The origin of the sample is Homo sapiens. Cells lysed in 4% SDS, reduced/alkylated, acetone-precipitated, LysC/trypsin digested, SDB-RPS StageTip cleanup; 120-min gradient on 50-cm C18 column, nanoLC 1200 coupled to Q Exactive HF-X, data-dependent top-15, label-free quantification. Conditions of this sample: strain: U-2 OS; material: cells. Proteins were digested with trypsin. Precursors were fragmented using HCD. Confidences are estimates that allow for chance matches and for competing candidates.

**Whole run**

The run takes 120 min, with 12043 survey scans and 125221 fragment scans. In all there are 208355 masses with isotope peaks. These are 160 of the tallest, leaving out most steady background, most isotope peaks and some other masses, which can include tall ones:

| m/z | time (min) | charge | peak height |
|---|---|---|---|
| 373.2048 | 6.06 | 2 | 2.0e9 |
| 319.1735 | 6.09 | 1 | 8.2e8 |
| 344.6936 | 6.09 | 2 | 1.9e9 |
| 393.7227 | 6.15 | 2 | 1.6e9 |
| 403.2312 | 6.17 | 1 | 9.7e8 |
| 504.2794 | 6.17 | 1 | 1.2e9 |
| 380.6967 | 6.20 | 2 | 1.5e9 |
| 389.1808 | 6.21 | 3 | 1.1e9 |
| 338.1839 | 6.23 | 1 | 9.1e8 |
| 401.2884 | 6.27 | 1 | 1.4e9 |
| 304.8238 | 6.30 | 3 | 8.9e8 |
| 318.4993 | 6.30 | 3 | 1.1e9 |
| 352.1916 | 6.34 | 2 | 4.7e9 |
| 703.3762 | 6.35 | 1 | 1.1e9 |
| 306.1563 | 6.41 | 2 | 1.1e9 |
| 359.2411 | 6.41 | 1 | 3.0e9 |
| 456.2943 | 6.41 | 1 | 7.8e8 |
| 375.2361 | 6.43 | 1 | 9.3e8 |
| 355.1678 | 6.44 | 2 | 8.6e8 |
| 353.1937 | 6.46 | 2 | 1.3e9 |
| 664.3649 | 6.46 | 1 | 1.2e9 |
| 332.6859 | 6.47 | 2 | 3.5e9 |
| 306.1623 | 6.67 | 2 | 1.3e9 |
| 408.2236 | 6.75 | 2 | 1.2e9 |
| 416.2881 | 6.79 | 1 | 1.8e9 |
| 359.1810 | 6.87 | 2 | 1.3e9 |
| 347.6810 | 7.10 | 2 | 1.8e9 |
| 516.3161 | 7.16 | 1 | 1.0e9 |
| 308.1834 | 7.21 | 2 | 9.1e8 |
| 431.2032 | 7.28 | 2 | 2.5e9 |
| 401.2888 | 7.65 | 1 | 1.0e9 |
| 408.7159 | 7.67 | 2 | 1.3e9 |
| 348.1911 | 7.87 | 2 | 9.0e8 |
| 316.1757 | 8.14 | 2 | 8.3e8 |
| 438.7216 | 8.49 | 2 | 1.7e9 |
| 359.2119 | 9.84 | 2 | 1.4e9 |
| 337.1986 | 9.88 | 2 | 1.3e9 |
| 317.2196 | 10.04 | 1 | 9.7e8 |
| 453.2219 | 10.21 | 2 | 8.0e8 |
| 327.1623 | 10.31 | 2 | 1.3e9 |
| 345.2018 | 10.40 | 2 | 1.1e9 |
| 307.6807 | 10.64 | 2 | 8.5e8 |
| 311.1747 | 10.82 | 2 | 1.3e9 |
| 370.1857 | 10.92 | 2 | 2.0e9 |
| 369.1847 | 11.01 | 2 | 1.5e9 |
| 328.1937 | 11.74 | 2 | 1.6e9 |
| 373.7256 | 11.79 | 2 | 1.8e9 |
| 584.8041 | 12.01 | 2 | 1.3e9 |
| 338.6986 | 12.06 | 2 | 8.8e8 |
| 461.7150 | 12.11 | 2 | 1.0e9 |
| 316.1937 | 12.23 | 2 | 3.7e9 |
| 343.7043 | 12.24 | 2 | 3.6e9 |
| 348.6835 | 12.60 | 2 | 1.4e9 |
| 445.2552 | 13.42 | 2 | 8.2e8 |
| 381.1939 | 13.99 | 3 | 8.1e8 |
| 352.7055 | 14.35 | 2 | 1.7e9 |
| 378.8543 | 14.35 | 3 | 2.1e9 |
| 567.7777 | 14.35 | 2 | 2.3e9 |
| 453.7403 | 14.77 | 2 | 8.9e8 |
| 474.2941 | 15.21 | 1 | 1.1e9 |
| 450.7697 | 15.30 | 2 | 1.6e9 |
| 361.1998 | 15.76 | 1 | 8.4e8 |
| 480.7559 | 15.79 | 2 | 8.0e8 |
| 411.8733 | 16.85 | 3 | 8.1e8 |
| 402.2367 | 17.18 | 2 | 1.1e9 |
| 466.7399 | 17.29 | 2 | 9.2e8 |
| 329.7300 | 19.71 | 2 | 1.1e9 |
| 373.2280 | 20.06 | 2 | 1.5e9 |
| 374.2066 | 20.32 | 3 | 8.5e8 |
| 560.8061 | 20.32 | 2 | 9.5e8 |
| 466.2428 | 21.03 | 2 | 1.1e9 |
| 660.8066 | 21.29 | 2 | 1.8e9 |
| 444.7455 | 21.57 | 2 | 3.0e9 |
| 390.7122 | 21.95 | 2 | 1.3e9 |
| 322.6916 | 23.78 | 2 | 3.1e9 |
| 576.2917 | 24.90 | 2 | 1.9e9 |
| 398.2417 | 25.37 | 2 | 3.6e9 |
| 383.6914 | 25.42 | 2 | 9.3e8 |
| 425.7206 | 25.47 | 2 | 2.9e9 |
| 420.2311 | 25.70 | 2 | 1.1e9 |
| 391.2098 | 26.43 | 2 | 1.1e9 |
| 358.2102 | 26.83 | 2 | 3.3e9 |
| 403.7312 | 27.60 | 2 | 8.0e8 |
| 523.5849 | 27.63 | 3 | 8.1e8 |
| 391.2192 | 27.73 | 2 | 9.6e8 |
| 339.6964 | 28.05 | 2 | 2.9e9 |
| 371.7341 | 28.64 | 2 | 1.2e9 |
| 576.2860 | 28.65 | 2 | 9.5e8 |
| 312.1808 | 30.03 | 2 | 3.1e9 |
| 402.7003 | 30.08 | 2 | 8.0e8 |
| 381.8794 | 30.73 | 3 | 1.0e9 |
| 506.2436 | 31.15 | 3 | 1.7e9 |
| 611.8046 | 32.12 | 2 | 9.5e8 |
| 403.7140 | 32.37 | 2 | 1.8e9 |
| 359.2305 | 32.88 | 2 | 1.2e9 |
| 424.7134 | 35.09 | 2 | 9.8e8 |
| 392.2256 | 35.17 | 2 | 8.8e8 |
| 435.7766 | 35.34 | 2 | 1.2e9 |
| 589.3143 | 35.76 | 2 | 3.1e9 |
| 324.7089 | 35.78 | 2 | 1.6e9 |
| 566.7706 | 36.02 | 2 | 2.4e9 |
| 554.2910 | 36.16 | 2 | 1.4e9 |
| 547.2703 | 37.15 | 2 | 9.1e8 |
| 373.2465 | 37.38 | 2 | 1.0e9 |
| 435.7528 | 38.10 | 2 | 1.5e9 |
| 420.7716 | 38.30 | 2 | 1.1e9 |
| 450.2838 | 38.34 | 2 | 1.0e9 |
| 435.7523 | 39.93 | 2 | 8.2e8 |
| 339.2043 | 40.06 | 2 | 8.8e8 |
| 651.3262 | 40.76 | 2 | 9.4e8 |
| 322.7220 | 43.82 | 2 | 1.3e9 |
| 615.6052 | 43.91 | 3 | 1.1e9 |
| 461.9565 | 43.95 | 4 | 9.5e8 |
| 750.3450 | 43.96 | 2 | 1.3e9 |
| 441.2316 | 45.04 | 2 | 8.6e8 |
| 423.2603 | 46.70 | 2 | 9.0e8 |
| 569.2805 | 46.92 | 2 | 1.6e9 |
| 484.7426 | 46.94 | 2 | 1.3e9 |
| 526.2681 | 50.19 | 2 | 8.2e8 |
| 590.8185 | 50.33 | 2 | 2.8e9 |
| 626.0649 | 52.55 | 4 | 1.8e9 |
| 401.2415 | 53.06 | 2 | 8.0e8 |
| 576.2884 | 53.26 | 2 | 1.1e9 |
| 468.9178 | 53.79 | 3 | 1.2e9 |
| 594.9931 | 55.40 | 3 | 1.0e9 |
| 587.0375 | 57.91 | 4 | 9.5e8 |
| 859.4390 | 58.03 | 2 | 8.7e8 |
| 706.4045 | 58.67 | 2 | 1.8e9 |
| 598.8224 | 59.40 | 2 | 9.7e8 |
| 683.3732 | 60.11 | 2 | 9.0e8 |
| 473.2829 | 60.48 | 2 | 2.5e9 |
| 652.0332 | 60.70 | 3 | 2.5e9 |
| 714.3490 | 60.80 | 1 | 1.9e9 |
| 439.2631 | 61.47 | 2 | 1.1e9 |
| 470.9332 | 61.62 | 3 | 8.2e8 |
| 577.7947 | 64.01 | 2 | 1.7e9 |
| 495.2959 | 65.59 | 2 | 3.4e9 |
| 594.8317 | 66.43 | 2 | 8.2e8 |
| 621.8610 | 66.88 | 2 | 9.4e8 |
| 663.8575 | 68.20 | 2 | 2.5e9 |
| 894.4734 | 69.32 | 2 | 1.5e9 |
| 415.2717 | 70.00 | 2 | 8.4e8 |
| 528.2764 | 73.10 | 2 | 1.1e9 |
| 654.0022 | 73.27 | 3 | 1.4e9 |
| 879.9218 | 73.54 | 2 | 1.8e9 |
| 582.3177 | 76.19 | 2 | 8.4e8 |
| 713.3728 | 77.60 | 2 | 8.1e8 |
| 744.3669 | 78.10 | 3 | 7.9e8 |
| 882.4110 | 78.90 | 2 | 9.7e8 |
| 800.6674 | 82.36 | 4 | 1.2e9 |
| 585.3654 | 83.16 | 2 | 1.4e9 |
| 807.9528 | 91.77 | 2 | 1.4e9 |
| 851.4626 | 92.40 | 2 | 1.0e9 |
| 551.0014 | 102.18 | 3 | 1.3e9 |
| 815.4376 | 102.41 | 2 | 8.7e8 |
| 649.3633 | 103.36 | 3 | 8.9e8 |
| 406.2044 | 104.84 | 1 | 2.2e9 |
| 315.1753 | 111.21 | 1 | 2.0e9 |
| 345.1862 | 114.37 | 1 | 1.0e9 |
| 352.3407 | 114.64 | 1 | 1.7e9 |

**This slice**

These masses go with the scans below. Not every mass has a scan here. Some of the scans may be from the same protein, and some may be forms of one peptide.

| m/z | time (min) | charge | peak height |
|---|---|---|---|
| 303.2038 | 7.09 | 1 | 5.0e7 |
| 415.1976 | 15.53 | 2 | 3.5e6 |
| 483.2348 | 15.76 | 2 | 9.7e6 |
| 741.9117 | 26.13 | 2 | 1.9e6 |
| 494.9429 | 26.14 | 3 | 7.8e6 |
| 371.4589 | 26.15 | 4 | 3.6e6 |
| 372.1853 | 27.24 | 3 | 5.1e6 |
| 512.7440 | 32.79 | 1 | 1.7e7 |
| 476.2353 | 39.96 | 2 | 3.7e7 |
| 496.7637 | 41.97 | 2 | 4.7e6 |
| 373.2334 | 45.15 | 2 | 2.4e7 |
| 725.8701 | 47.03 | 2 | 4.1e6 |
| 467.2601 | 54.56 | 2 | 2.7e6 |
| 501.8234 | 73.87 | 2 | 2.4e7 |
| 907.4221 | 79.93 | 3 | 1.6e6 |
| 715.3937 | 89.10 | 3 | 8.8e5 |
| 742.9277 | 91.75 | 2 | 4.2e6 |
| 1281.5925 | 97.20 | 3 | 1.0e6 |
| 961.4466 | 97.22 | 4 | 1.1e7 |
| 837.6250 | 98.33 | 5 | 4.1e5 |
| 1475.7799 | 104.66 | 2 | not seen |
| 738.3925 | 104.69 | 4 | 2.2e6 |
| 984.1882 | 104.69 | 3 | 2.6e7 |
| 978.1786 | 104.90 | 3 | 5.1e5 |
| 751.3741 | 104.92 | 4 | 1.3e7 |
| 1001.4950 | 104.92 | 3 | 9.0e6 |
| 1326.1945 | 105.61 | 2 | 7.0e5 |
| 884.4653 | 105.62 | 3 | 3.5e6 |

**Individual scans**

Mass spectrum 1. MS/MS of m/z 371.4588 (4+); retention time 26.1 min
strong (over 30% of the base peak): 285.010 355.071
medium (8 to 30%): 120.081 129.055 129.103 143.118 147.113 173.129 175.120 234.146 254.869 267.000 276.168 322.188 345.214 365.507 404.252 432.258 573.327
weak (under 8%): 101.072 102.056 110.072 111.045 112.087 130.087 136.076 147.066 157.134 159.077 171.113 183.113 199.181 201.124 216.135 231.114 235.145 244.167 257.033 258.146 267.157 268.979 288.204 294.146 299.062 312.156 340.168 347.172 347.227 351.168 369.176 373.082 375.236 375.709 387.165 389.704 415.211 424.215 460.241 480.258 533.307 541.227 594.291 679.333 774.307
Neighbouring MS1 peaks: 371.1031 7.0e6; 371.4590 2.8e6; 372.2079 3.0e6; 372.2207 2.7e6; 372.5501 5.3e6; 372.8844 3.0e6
Ions assigned: 147.113: y1, 234.146: y2, 347.227: y3, 404.252: y4, 679.333: b6, 340.168: b6²⁺, 389.704: b7²⁺, 129.103: y1-H2O, 130.087: y1-NH3, 216.135: y2-H2O, 424.215: b8-H2O²⁺, 235.145: a2, 110.072: Imm-H, 136.076: Imm-Y
First choice: VYAHHAVSTLGISK (probable, 90%)
Protein: Inactive hydroxysteroid dehydrogenase-like protein 1 (HSDL1, Q3SXM5)

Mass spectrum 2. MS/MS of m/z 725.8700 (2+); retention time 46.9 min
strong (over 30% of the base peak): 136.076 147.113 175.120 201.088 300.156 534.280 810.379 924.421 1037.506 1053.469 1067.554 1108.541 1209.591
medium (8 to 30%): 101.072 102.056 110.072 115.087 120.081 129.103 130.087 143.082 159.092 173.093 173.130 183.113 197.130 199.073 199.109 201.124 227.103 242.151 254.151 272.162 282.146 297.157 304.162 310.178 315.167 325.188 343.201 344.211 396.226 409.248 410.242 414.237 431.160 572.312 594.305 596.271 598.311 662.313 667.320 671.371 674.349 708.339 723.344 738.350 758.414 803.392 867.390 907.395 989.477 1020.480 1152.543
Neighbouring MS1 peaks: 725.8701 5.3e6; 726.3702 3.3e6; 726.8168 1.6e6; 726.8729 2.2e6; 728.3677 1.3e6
Ions assigned: 175.120: y1, 594.305: y5, 723.344: y6, 810.379: y7, 924.421: y8, 1037.506: y9, 1108.541: y10, 1209.591: y11, 143.082: b2, 242.151: b3, 343.201: b4, 414.237: b5, 907.395: y8-NH3, 1020.480: y9-NH3, 325.188: b4-H2O, 396.226: b5-H2O, 115.087: a2, 254.151: int. AVT-H2O, 272.162: int. AVT, 297.157: int. LNS-H2O, 315.167: int. LNS, 102.056: Imm-E, 120.081: Imm-F
First choice: AAVTALNSESNFAR (confident, 99%)
Protein: Citrate synthase, mitochondrial (CS, O75390)

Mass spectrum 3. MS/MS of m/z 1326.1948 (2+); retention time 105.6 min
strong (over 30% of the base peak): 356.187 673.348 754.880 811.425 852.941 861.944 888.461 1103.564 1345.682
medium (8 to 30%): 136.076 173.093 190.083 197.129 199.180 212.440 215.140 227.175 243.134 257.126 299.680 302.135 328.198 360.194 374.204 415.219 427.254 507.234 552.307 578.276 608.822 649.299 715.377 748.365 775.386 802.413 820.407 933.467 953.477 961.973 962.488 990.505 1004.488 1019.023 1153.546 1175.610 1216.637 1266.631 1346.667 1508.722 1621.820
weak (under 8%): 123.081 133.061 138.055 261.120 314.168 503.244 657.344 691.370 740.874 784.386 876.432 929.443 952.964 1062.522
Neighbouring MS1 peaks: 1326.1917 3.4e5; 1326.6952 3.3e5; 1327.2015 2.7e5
Ions assigned: 133.061: y1, 190.083: y2, 261.120: y3, 374.204: y4, 503.244: y5, 356.187: b5, 552.307: b7, 715.377: b8, 933.467: b10, 1004.488: b11, 1103.564: b12, 1216.637: b13, 1345.682: b14, 1508.722: b15, 1621.820: b16, 328.198: a5, 257.126: int. GAGA, 302.135: int. TAE, 314.168: int. AEI, 360.194: int. PVY, 415.219: int. LTAE, 427.254: int. AEIL, 649.299: int. PVYM(ox)AA, 136.076: Imm-Y
First choice: VGAGAPVYM(ox)AAVLEYLTAEILELAGN (confident, 99%)
Protein: Histone H2A type 2-A (H2AC18, Q6FI13) (or a close relative)

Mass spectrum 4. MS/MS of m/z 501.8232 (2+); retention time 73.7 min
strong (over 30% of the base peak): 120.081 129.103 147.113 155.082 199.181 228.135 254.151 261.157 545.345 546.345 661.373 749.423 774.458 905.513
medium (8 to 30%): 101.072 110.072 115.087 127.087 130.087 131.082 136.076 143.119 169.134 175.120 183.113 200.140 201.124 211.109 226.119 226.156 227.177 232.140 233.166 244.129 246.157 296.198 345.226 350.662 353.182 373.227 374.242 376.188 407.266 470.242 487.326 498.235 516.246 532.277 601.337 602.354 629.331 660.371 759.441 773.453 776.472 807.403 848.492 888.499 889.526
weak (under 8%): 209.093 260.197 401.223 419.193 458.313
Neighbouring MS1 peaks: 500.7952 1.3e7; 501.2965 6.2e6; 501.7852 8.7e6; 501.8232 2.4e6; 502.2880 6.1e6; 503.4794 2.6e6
Ions assigned: 147.113: y1, 260.197: y2, 407.266: y3, 776.472: y6, 227.177: b2, 129.103: y1-H2O, 130.087: y1-NH3, 759.441: y6-NH3, 199.181: a2, 101.072: Imm-Q, 120.081: Imm-F
First choice: LLQQLFLK (possible, 50%)
Protein: BRCA2 and CDKN1A-interacting protein (BCCIP, Q9P287), if the peptide is right
Probably mixed in: LNLDSIIGR, 2+, precursor 500.80. Ions: 175.120: y1, 228.135: b2, 232.140: y2, 345.226: y3, 458.313: y4, 545.345: y5, 660.371: y6, 773.453: y7

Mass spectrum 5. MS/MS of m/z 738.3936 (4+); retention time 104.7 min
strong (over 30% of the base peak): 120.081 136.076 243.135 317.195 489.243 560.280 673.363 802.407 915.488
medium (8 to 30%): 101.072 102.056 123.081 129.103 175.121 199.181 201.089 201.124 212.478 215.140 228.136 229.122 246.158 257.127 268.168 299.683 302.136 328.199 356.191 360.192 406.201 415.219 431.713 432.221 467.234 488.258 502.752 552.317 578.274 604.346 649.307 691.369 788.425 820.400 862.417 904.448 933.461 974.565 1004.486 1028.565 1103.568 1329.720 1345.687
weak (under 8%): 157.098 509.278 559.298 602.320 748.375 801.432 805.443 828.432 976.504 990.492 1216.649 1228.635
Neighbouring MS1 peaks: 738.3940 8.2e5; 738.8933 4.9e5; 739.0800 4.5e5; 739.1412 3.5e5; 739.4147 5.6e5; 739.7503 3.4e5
Against scan 3, this peptide measures about 299.17 Da heavier. The peaks in common include that scan's b5, b7, b10, b11, b12, b13 and b14. Moved by the same mass: scan 3's y1 to 432.221 (y4 here), y2 to 489.243 (y5 here), y3 to 560.280 (y6 here), y4 to 673.363 (y7 here), y5 to 802.407 (y8 here).
Ions assigned: 175.121: y1, 246.158: y2, 317.195: y3, 432.221: y4, 489.243: y5, 560.280: y6, 673.363: y7, 802.407: y8, 915.488: y9, 1028.565: y10, 1228.635: y12, 1329.720: y13, 157.098: b2, 228.136: b3, 356.191: b5, 552.317: b7, 862.417: b9, 933.461: b10, 1004.486: b11, 1103.568: b12, 1216.649: b13, 1345.687: b14, 129.103: a2, 328.199: a5, 201.089: int. AE, 215.140: int. LT, 243.135: int. LE, 257.127: int. GAGA, 268.168: int. APV, 302.136: int. TAE, 360.192: int. PVY, 406.201: int. LEY, 415.219: int. LTAE, 649.307: int. PVYM(ox)AA, 102.056: Imm-E, 136.076: Imm-Y
First choice: VGAGAPVYM(ox)AAVLEYLTAEILELAGN(deam)AAR (confident, 98%)
Protein: Histone H2A type 2-A (H2AC18, Q6FI13) (or a close relative)

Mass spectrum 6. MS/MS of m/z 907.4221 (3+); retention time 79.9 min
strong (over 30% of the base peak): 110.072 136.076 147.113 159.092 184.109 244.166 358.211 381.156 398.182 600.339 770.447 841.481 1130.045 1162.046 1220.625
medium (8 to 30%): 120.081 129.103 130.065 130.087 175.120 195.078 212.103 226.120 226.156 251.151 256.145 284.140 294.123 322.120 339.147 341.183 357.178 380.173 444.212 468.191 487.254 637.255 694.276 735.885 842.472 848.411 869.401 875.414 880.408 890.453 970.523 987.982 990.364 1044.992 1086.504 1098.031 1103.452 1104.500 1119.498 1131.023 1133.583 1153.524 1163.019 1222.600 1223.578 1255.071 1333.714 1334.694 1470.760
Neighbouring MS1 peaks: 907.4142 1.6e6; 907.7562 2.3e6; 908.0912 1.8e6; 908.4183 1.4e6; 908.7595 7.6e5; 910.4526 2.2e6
Ions assigned: 147.113: y1, 244.166: y2, 358.211: y3, 487.254: y4, 600.339: y5, 770.447: y7, 841.481: y8, 970.523: y9, 1133.583: y10, 1220.625: y11, 1333.714: y12, 1470.760: y13, 735.885: y13²⁺, 1044.992: y18²⁺, 1162.046: y20²⁺, 1255.071: y21²⁺, 869.401: y22³⁺, 212.103: b2, 398.182: b3, 990.364: b8, 1103.452: b9, 694.276: b11²⁺, 129.103: y1-H2O, 130.087: y1-NH3, 226.156: y2-H2O, 341.183: y3-NH3, 1130.045: y20-CH4SO²⁺, 1153.524: y20-NH3²⁺, 195.078: b2-NH3, 380.173: b3-H2O, 381.156: b3-NH3, 468.191: b4-NH3, 184.109: a2, 251.151: int. HI, 256.145: int. PW-CO, 284.140: int. PW, 357.178: int. ENL, 110.072: Imm-H, 136.076: Imm-Y, 159.092: Imm-W
First choice: NPWSM(ox)DENLM(ox)HISYEAGILENPK (confident, 99%)
Protein: Argininosuccinate synthase (ASS1, P00966)

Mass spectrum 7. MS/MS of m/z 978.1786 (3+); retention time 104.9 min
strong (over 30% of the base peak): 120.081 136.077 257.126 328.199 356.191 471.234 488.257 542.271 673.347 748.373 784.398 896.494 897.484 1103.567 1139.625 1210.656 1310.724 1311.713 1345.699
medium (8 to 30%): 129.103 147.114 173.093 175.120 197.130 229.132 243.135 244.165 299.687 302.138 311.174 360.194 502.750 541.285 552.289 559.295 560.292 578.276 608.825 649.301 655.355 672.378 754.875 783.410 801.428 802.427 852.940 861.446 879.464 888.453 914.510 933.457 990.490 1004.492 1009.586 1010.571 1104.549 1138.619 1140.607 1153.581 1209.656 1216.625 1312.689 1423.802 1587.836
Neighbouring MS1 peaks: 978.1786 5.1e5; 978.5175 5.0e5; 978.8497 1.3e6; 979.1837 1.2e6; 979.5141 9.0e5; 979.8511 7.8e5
Ions assigned: no ion series assigned
First choice: unidentified

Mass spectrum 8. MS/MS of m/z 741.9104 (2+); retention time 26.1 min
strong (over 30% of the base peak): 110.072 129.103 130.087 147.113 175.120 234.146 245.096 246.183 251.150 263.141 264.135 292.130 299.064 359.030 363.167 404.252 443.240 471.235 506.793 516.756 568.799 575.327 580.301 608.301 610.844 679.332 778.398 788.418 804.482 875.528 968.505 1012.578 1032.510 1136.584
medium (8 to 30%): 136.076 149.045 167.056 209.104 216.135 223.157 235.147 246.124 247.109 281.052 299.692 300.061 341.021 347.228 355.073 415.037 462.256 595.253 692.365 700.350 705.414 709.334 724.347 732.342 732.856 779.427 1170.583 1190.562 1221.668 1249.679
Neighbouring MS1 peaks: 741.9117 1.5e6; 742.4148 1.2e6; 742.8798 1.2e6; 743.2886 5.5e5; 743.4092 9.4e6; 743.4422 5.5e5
The same neutral mass as scan 1, in a different charge state and at about the same time. Shared peaks include that scan's b6, y1, y2, y3 and y4.
Ions assigned: 147.113: y1, 234.146: y2, 347.228: y3, 404.252: y4, 705.414: y7, 804.482: y8, 875.528: y9, 1012.578: y10, 506.793: y10²⁺, 575.327: y11²⁺, 610.844: y12²⁺, 692.365: y13²⁺, 263.141: b2, 471.235: b4, 608.301: b5, 679.332: b6, 778.398: b7, 1136.584: b11, 568.799: b11²⁺, 1249.679: b12, 129.103: y1-H2O, 130.087: y1-NH3, 216.135: y2-H2O, 235.147: a2, 443.240: a4, 580.301: a5, 209.104: int. AH, 110.072: Imm-H, 136.076: Imm-Y
First choice: VYAHHAVSTLGISK (confident, 99%)
Protein: Inactive hydroxysteroid dehydrogenase-like protein 1 (HSDL1, Q3SXM5)

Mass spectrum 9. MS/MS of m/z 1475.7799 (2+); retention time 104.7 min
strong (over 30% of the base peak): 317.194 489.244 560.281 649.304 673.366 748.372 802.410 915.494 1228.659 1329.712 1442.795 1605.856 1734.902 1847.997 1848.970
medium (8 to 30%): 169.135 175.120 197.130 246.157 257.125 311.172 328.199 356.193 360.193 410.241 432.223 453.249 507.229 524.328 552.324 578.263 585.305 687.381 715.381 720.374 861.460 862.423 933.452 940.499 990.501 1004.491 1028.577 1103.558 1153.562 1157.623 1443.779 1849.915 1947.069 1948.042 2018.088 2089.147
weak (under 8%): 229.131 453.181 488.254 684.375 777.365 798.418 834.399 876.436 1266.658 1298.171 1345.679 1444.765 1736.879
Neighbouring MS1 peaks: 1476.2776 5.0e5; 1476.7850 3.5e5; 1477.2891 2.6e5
Same neutral mass as scan 5, in a different charge state and at about the same time. Shared peaks include that scan's y5, y6, y7, y8, y9, y10, y12 and y13.
Ions assigned: 175.120: y1, 246.157: y2, 317.194: y3, 432.223: y4, 489.244: y5, 560.281: y6, 673.366: y7, 802.410: y8, 915.494: y9, 1028.577: y10, 1157.623: y11, 1228.659: y12, 1329.712: y13, 1442.795: y14, 1605.856: y15, 1734.902: y16, 1847.997: y17, 1947.069: y18, 2018.088: y19, 2089.147: y20, 1298.171: y24²⁺, 356.193: b5, 453.249: b6, 715.381: b8, 862.423: b9, 933.452: b10, 1004.491: b11, 1103.558: b12, 1345.679: b14, 229.131: y2-NH3, 798.418: b9-CH4SO, 940.499: b11-CH4SO, 328.199: a5, 687.381: a8, 1443.779: parent-CH4SO²⁺, 169.135: int. PV-CO, 197.130: int. PV, 257.125: int. GAGA, 360.193: int. PVY, 453.181: int. YM(ox)AA, 507.229: int. PVYM(ox), 578.263: int. PVYM(ox)A, 649.304: int. PVYM(ox)AA
First choice: VGAGAPVYM(ox)AAVLEYLTAEILELAGN(deam)AAR (confident, 99%)
Protein: Histone H2A type 2-A (H2AC18, Q6FI13) (or a close relative)

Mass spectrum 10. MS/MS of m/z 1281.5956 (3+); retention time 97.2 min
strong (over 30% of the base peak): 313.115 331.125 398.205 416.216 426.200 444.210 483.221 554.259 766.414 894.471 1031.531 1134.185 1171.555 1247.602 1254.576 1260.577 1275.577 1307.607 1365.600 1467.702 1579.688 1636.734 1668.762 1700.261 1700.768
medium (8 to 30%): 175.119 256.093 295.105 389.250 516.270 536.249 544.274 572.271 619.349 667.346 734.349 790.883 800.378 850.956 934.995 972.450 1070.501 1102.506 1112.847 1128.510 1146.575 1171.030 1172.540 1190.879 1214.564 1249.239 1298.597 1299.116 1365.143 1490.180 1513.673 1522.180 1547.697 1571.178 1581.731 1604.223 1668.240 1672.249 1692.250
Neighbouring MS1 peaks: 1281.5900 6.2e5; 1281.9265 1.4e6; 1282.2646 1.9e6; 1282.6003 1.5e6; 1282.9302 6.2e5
Ions assigned: 175.119: y1, 389.250: y3, 619.349: y5, 766.414: y6, 894.471: y7, 1031.531: y8, 516.270: y8²⁺, 1146.575: y9, 1247.602: y10, 1467.702: y12, 734.349: y12²⁺, 790.883: y13²⁺, 1102.506: y18²⁺, 1171.030: y19²⁺, 1214.564: y20²⁺, 1307.607: y21²⁺, 1522.180: y25²⁺, 1579.688: y26²⁺, 1700.261: y29²⁺, 331.125: b4, 444.210: b5, 572.271: b7, 800.378: b9, 1298.597: b24²⁺, 1490.180: y25-CH4SO²⁺, 1513.673: y25-NH3²⁺, 1547.697: y26-CH4SO²⁺, 1571.178: y26-NH3²⁺, 256.093: b3-H2O, 313.115: b4-H2O, 426.200: b5-H2O, 483.221: b6-H2O, 554.259: b7-H2O, 667.346: b8-H2O, 416.216: a5, 544.274: a7, 1275.577: parent-H2O³⁺, 1700.768: y29²⁺+i
First choice: EGSGIGAIDSNLDWSHNFTNM(ox)LGYTDHQFTELTR (confident, 99%)
Protein: Citrate synthase, mitochondrial (CS, O75390)

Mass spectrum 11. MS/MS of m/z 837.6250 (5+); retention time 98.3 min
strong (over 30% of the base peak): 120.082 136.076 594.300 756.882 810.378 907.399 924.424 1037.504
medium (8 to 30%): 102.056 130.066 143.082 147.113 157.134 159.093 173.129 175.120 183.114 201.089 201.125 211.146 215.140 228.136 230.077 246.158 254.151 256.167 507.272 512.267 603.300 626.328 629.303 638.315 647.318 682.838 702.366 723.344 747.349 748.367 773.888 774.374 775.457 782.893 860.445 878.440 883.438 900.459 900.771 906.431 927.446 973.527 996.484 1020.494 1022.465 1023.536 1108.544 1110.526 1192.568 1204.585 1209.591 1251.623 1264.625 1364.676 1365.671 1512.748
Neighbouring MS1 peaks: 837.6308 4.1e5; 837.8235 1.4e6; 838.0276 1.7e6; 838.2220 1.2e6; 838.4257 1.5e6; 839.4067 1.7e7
Compared with scan 2, the neutral mass is about 2733.36 Da heavier. Recurring here: scan 2's y1, y5, y6, y7, y8, y9, y10 and y11.
Ions assigned: 175.120: y1, 246.158: y2, 507.272: y4, 594.300: y5, 723.344: y6, 810.378: y7, 924.424: y8, 1037.504: y9, 1108.544: y10, 1209.591: y11, 143.082: b2, 256.167: b3, 775.457: b8, 1023.536: b10, 512.267: b10²⁺, 626.328: b12²⁺, 1512.748: b14, 756.882: b14²⁺, 1264.625: b36³⁺, 907.399: y8-NH3, 1192.568: y11-NH3, 748.367: b14-NH3²⁺, 173.129: int. VT-CO, 183.114: int. VT-H2O, 201.125: int. VT, 211.146: int. LP, 228.136: int. NL, 230.077: int. DN, 102.056: Imm-E, 120.082: Imm-F
First choice: AALPSHVVTM(ox)LDNFPTNLHPM(ox)SQLSAAVTALNSESNFAR (probable, 90%)
Protein: Citrate synthase, mitochondrial (CS, O75390)

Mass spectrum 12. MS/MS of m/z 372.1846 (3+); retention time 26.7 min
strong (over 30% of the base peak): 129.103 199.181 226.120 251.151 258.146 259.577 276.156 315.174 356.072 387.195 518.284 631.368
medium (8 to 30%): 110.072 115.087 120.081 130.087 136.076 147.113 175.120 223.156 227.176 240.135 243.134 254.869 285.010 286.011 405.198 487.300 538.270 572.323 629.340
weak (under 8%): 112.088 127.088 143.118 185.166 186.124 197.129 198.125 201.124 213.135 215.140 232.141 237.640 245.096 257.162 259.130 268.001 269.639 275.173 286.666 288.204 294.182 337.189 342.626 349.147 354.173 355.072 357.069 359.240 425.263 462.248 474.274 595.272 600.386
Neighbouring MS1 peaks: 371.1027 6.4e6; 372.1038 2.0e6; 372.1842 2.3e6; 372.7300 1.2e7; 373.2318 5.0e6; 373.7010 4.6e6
Ions assigned: 147.113: y1, 294.182: y2, 538.270: y4, 269.639: y4²⁺, 251.151: b2, 462.248: b4, 129.103: y1-H2O, 130.087: y1-NH3, 474.274: y4-CH4SO, 237.640: y4-CH4SO²⁺, 223.156: a2, 110.072: Imm-H, 120.081: Imm-F
First choice: HLPNDPM(ox)FK (probable, 90%)
Protein: Citrate synthase, mitochondrial (CS, O75390)

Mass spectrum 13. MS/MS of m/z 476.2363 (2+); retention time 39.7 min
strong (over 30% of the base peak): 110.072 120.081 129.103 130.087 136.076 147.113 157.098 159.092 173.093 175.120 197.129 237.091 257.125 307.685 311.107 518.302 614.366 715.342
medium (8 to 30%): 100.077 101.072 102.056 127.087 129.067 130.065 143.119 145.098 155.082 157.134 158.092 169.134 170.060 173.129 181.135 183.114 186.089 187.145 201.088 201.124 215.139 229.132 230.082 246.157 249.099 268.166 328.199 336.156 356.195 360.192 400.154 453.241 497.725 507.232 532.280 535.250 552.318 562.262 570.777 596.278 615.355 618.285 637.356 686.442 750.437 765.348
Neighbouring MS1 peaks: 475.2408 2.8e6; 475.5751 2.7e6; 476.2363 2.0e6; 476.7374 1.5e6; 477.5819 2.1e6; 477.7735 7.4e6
Compared with scan 5, the neutral mass is about 1999.09 Da lighter. Shared peaks include scan 5's b2, b5 and b7.
Ions assigned: 237.091: y2, 400.154: y3, 596.278: y5, 157.098: b2, 356.195: b5, 552.318: b7, 173.093: y2-CH4SO, 336.156: y3-CH4SO, 532.280: y5-CH4SO, 129.103: a2, 328.199: a5, 186.089: int. GAG, 257.125: int. GAGA, 268.166: int. APV, 360.192: int. PVY, 507.232: int. PVYM(ox), 136.076: Imm-Y
First choice: VGAGAPVYM(ox)A (likely, 70%)
Protein: Histone H2A type 2-A (H2AC18, Q6FI13) (or a close relative), if the peptide is right

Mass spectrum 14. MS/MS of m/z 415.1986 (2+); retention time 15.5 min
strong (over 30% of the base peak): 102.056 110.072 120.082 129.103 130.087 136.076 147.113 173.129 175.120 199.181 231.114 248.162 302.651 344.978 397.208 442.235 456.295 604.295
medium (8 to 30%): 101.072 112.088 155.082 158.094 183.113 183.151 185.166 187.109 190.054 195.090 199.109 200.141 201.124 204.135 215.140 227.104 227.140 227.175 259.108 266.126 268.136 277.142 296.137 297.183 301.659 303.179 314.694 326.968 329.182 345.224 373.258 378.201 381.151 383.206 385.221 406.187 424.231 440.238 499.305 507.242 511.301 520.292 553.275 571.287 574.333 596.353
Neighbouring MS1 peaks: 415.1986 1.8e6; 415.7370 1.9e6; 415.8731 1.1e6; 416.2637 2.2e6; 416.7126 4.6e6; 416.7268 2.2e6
Ions assigned: 147.113: y1, 248.162: y2, 385.221: y3, 571.287: y5, 259.108: b2, 129.103: y1-H2O, 130.087: y1-NH3, 424.231: y4-H2O, 553.275: y5-H2O, 277.142: y5-H2O²⁺, 231.114: a2, 406.187: parent-H2O²⁺, 296.137: int. GHT, 101.072: Imm-Q, 102.056: Imm-E, 110.072: Imm-H, 120.082: Imm-F
First choice: (pyro)-QFEGHTK (confident, 99%)
Protein: U3 small nucleolar RNA-associated protein 15 homolog (UTP15, Q8TED0)

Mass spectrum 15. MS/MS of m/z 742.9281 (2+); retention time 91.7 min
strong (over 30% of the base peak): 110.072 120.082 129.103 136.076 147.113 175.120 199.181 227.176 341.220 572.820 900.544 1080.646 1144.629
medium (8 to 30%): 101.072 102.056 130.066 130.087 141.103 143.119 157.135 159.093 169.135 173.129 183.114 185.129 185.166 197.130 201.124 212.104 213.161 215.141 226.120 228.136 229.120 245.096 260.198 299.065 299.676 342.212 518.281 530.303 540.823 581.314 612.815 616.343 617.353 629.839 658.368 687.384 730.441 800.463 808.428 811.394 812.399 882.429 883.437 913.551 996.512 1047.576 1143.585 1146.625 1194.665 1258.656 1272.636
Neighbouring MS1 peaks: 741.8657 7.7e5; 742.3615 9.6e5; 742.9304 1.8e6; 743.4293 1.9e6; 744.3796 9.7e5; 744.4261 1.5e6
Ions assigned: 147.113: y1, 260.198: y2, 518.281: y4, 617.353: y5, 730.441: y6, 900.544: y8, 1047.576: y9, 1144.629: y10, 572.820: y10²⁺, 1258.656: y11, 629.839: y11²⁺, 227.176: b2, 341.220: b3, 129.103: y1-H2O, 130.087: y1-NH3, 540.823: y10-CH4SO²⁺, 199.181: a2, 102.056: Imm-E
First choice: IINPM(ox)GLLVEELK (confident, 99%)
Protein: Large ribosomal subunit protein mL44 (MRPL44, Q9H9J2)

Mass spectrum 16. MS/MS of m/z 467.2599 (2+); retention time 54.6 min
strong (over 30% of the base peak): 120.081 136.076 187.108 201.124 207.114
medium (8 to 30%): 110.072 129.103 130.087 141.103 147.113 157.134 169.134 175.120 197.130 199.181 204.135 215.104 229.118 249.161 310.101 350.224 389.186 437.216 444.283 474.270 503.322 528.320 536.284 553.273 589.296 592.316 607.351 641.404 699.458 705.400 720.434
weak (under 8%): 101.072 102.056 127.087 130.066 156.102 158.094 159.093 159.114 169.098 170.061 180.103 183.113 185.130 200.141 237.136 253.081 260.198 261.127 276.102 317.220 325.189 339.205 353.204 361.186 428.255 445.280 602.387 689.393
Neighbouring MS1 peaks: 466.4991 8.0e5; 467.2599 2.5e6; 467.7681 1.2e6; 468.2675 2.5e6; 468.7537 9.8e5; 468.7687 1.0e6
Ions assigned: 147.113: y1, 204.135: y2, 317.220: y3, 445.280: y4, 592.316: y5, 705.400: y6, 353.204: y6²⁺, 229.118: b2, 129.103: y1-H2O, 130.087: y1-NH3, 187.108: y2-NH3, 428.255: y4-NH3, 528.320: y5-CH4SO, 641.404: y6-CH4SO, 201.124: a2, 389.186: int. LM(ox)Q, 101.072: Imm-Q
First choice: DILM(ox)QIGK (confident, 99%)
Protein: Dimethyladenosine transferase 2, mitochondrial (TFB2M, Q9H5Q4)

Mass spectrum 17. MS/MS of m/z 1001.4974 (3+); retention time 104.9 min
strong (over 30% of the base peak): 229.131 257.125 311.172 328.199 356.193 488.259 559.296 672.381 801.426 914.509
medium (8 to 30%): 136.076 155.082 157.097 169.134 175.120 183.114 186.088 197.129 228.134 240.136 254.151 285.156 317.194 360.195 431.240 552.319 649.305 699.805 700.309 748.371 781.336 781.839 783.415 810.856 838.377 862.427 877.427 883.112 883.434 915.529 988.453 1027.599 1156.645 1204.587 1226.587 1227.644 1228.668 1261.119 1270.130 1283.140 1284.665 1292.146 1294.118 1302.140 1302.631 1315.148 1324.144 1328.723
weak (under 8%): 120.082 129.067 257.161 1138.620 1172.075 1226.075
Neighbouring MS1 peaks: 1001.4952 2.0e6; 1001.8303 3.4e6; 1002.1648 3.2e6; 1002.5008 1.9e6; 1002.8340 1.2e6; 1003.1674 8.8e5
Compared with scan 5, this peptide measures about 51.93 Da heavier. Recurring here: scan 5's b2, b3, b5, b7, b9, y1 and y3.
Ions assigned: 175.120: y1, 317.194: y3, 431.240: y4, 488.259: y5, 559.296: y6, 672.381: y7, 801.426: y8, 914.509: y9, 1027.599: y10, 1156.645: y11, 1328.723: y13, 1226.075: y22²⁺, 1324.144: y24²⁺, 157.097: b2, 228.134: b3, 285.156: b4, 356.193: b5, 552.319: b7, 862.427: b9, 229.131: y2-NH3, 783.415: y8-H2O, 1138.620: y11-H2O, 1292.146: y24-CH4SO²⁺, 1315.148: y24-H2O²⁺, 257.161: a4, 328.199: a5, 129.067: int. GA, 169.134: int. PV-CO, 186.088: int. NA, 197.129: int. PV, 257.125: int. NAA, 360.195: int. PVY, 649.305: int. PVYM(ox)AA, 136.076: Imm-Y, 1226.587: y22²⁺+i
First choice: VGAGAPVYM(ox)AAVLEYLTAEILELAGNAAR with an iron(III) ion in place of three protons (+52.911 Da) (unlocalised) (probable, 90%)
Protein: Histone H2A type 2-A (H2AC18, Q6FI13) (or a close relative)

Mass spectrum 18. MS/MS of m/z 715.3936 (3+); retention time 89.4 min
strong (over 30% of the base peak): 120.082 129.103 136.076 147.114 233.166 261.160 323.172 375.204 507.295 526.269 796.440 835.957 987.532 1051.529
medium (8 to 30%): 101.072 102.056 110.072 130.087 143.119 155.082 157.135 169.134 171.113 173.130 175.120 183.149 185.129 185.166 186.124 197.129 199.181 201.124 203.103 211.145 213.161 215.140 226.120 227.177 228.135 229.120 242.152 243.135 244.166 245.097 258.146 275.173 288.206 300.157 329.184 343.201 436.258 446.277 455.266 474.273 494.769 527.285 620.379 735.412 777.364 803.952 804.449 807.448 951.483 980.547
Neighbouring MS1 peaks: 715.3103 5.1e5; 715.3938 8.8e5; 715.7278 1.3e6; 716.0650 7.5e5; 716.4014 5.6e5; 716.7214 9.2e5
Ions assigned: 147.114: y1, 275.173: y2, 807.448: y6, 1051.529: y8, 526.269: y8²⁺, 835.957: y14²⁺, 261.160: b2, 375.204: b3, 474.273: b4, 796.440: b7, 129.103: y1-H2O, 130.087: y1-NH3, 258.146: y2-NH3, 987.532: y8-CH4SO, 803.952: y14-CH4SO²⁺, 233.166: a2, 446.277: a4, 157.135: int. IA-CO, 169.134: int. VP-CO, 183.149: int. LP-CO, 185.129: int. IA, 197.129: int. VP, 211.145: int. LP, 226.120: int. PQ, 228.135: int. IN, 242.152: int. QI, 245.097: int. PM(ox), 323.172: int. PPQ, 436.258: int. PPQI, 507.295: int. PPQIA, 620.379: int. PPQIAL, 777.364: int. PM(ox)YQQL, 101.072: Imm-Q, 120.082: Imm-F, 136.076: Imm-Y, 804.449: y14-CH4SO²⁺+i
First choice: FINVPPQIALPM(ox)YQQLQK (confident, 99%)
Protein: BRCA2 and CDKN1A-interacting protein (BCCIP, Q9P287)

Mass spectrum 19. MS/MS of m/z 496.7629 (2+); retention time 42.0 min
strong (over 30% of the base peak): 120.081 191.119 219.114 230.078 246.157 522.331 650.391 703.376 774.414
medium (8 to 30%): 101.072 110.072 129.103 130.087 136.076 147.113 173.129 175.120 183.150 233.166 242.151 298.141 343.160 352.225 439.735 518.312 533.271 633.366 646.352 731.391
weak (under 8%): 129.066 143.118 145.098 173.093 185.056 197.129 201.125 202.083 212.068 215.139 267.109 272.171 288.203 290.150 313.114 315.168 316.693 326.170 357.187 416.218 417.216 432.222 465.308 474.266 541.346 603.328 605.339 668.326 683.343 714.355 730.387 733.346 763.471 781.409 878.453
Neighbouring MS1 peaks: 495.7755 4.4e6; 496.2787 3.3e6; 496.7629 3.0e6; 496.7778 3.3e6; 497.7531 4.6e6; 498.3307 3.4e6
Ions assigned: 175.120: y1, 246.157: y2, 432.222: y4, 533.271: y5, 646.352: y6, 703.376: y7, 774.414: y8, 219.114: b2, 290.150: b3, 315.168: y6-NH3²⁺, 191.119: a2, 101.072: int. AG-CO, 129.066: int. AG, 145.098: int. TA-CO, 173.093: int. TA, 197.129: int. LT-H2O, 215.139: int. LT, 242.151: int. AGL, 120.081: Imm-F
First choice: AFAGLTADAR (confident, 99%)
Protein: Proteasome subunit alpha type-7 (PSMA7, O14818) (or a close relative)

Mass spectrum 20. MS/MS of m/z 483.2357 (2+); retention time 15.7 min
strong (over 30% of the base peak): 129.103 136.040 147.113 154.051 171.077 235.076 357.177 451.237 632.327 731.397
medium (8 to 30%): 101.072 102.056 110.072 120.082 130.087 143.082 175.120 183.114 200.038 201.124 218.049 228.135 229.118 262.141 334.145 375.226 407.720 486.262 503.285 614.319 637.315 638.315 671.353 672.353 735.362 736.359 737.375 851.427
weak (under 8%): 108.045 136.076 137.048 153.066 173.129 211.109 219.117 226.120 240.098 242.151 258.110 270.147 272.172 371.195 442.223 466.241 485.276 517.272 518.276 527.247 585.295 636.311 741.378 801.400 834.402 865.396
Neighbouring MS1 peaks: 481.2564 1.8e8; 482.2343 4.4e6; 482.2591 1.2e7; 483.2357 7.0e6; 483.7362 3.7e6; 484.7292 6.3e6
Ions assigned: 147.113: y1, 262.141: y2, 375.226: y3, 503.285: y4, 632.327: y5, 731.397: y6, 235.076: b2, 334.145: b3, 129.103: y1-H2O, 130.087: y1-NH3, 485.276: y4-H2O, 486.262: y4-NH3, 614.319: y5-H2O, 171.077: b2-CH4SO, 270.147: b3-CH4SO, 527.247: b5-CH4SO, 451.237: parent-CH4SO²⁺, 357.177: int. VEQ, 371.195: int. EQL, 101.072: Imm-Q, 102.056: Imm-E
First choice: SM(ox)VEQLDK (confident, 99%)
Protein: BRCA2 and CDKN1A-interacting protein (BCCIP, Q9P287)

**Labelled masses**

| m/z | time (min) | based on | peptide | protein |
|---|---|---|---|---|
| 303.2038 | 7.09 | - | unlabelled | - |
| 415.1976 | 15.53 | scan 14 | (pyro)-QFEGHTK | UTP15 |
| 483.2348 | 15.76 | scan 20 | SM(ox)VEQLDK | BCCIP |
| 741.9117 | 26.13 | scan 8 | VYAHHAVSTLGISK | HSDL1 |
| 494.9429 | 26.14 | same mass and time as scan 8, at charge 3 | VYAHHAVSTLGISK | HSDL1 |
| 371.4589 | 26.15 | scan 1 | VYAHHAVSTLGISK | HSDL1 |
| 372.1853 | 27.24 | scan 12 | HLPNDPM(ox)FK | CS |
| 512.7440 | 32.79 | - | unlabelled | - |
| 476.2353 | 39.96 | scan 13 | VGAGAPVYM(ox)A (uncertain) | H2AC18 (or a close relative), if the peptide is right |
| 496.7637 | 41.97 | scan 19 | AFAGLTADAR | PSMA7 (or a close relative) |
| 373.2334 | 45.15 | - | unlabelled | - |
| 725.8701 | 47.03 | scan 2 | AAVTALNSESNFAR | CS |
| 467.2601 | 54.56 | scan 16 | DILM(ox)QIGK | TFB2M |
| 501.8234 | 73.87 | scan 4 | LLQQLFLK (only a guess) | BCCIP, if the peptide is right |
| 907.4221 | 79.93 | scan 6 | NPWSM(ox)DENLM(ox)HISYEAGILENPK | ASS1 |
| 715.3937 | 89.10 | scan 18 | FINVPPQIALPM(ox)YQQLQK | BCCIP |
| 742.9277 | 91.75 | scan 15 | IINPM(ox)GLLVEELK | MRPL44 |
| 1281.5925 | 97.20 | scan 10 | EGSGIGAIDSNLDWSHNFTNM(ox)LGYTDHQFTELTR | CS |
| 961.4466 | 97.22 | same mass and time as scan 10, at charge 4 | EGSGIGAIDSNLDWSHNFTNM(ox)LGYTDHQFTELTR | CS |
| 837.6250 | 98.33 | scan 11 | AALPSHVVTM(ox)LDNFPTNLHPM(ox)SQLSAAVTALNSESNFAR | CS |
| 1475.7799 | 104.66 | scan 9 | VGAGAPVYM(ox)AAVLEYLTAEILELAGN(deam)AAR | H2AC18 (or a close relative) |
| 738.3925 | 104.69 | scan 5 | VGAGAPVYM(ox)AAVLEYLTAEILELAGN(deam)AAR | H2AC18 (or a close relative) |
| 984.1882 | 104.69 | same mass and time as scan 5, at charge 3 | VGAGAPVYM(ox)AAVLEYLTAEILELAGN(deam)AAR | H2AC18 (or a close relative) |
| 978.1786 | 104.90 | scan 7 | unlabelled | - |
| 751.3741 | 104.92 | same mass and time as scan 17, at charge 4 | VGAGAPVYM(ox)AAVLEYLTAEILELAGNAAR with an iron(III) ion in place of three protons (+52.911 Da); the site is not settled | H2AC18 (or a close relative) |
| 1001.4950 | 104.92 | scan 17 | VGAGAPVYM(ox)AAVLEYLTAEILELAGNAAR and an iron(III) ion in place of three protons (+52.911 Da), position not fixed by the fragments | H2AC18 (or a close relative) |
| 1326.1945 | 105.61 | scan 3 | VGAGAPVYM(ox)AAVLEYLTAEILELAGN | H2AC18 (or a close relative) |
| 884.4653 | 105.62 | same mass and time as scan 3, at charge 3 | VGAGAPVYM(ox)AAVLEYLTAEILELAGN | H2AC18 (or a close relative) |

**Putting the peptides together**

- Scans 2, 10, 11 and 12: 4 peptides of Citrate synthase, mitochondrial (CS, O75390). These scans cover residues 145-183, 223-256 and 367-375 of its 466 residues.
- Scans 3, 5, 9 and 17: 2 peptides of Histone H2A type 2-A (H2AC18, Q6FI13). These scans cover residues 44-72 of its 130 residues. Each could also come from a close relative. Scan 13 may belong here too.
- Scans 18 and 20: 2 peptides of BRCA2 and CDKN1A-interacting protein (BCCIP, Q9P287). These scans cover residues 160-167 and 184-201 of its 314 residues. Scan 4 may belong here too.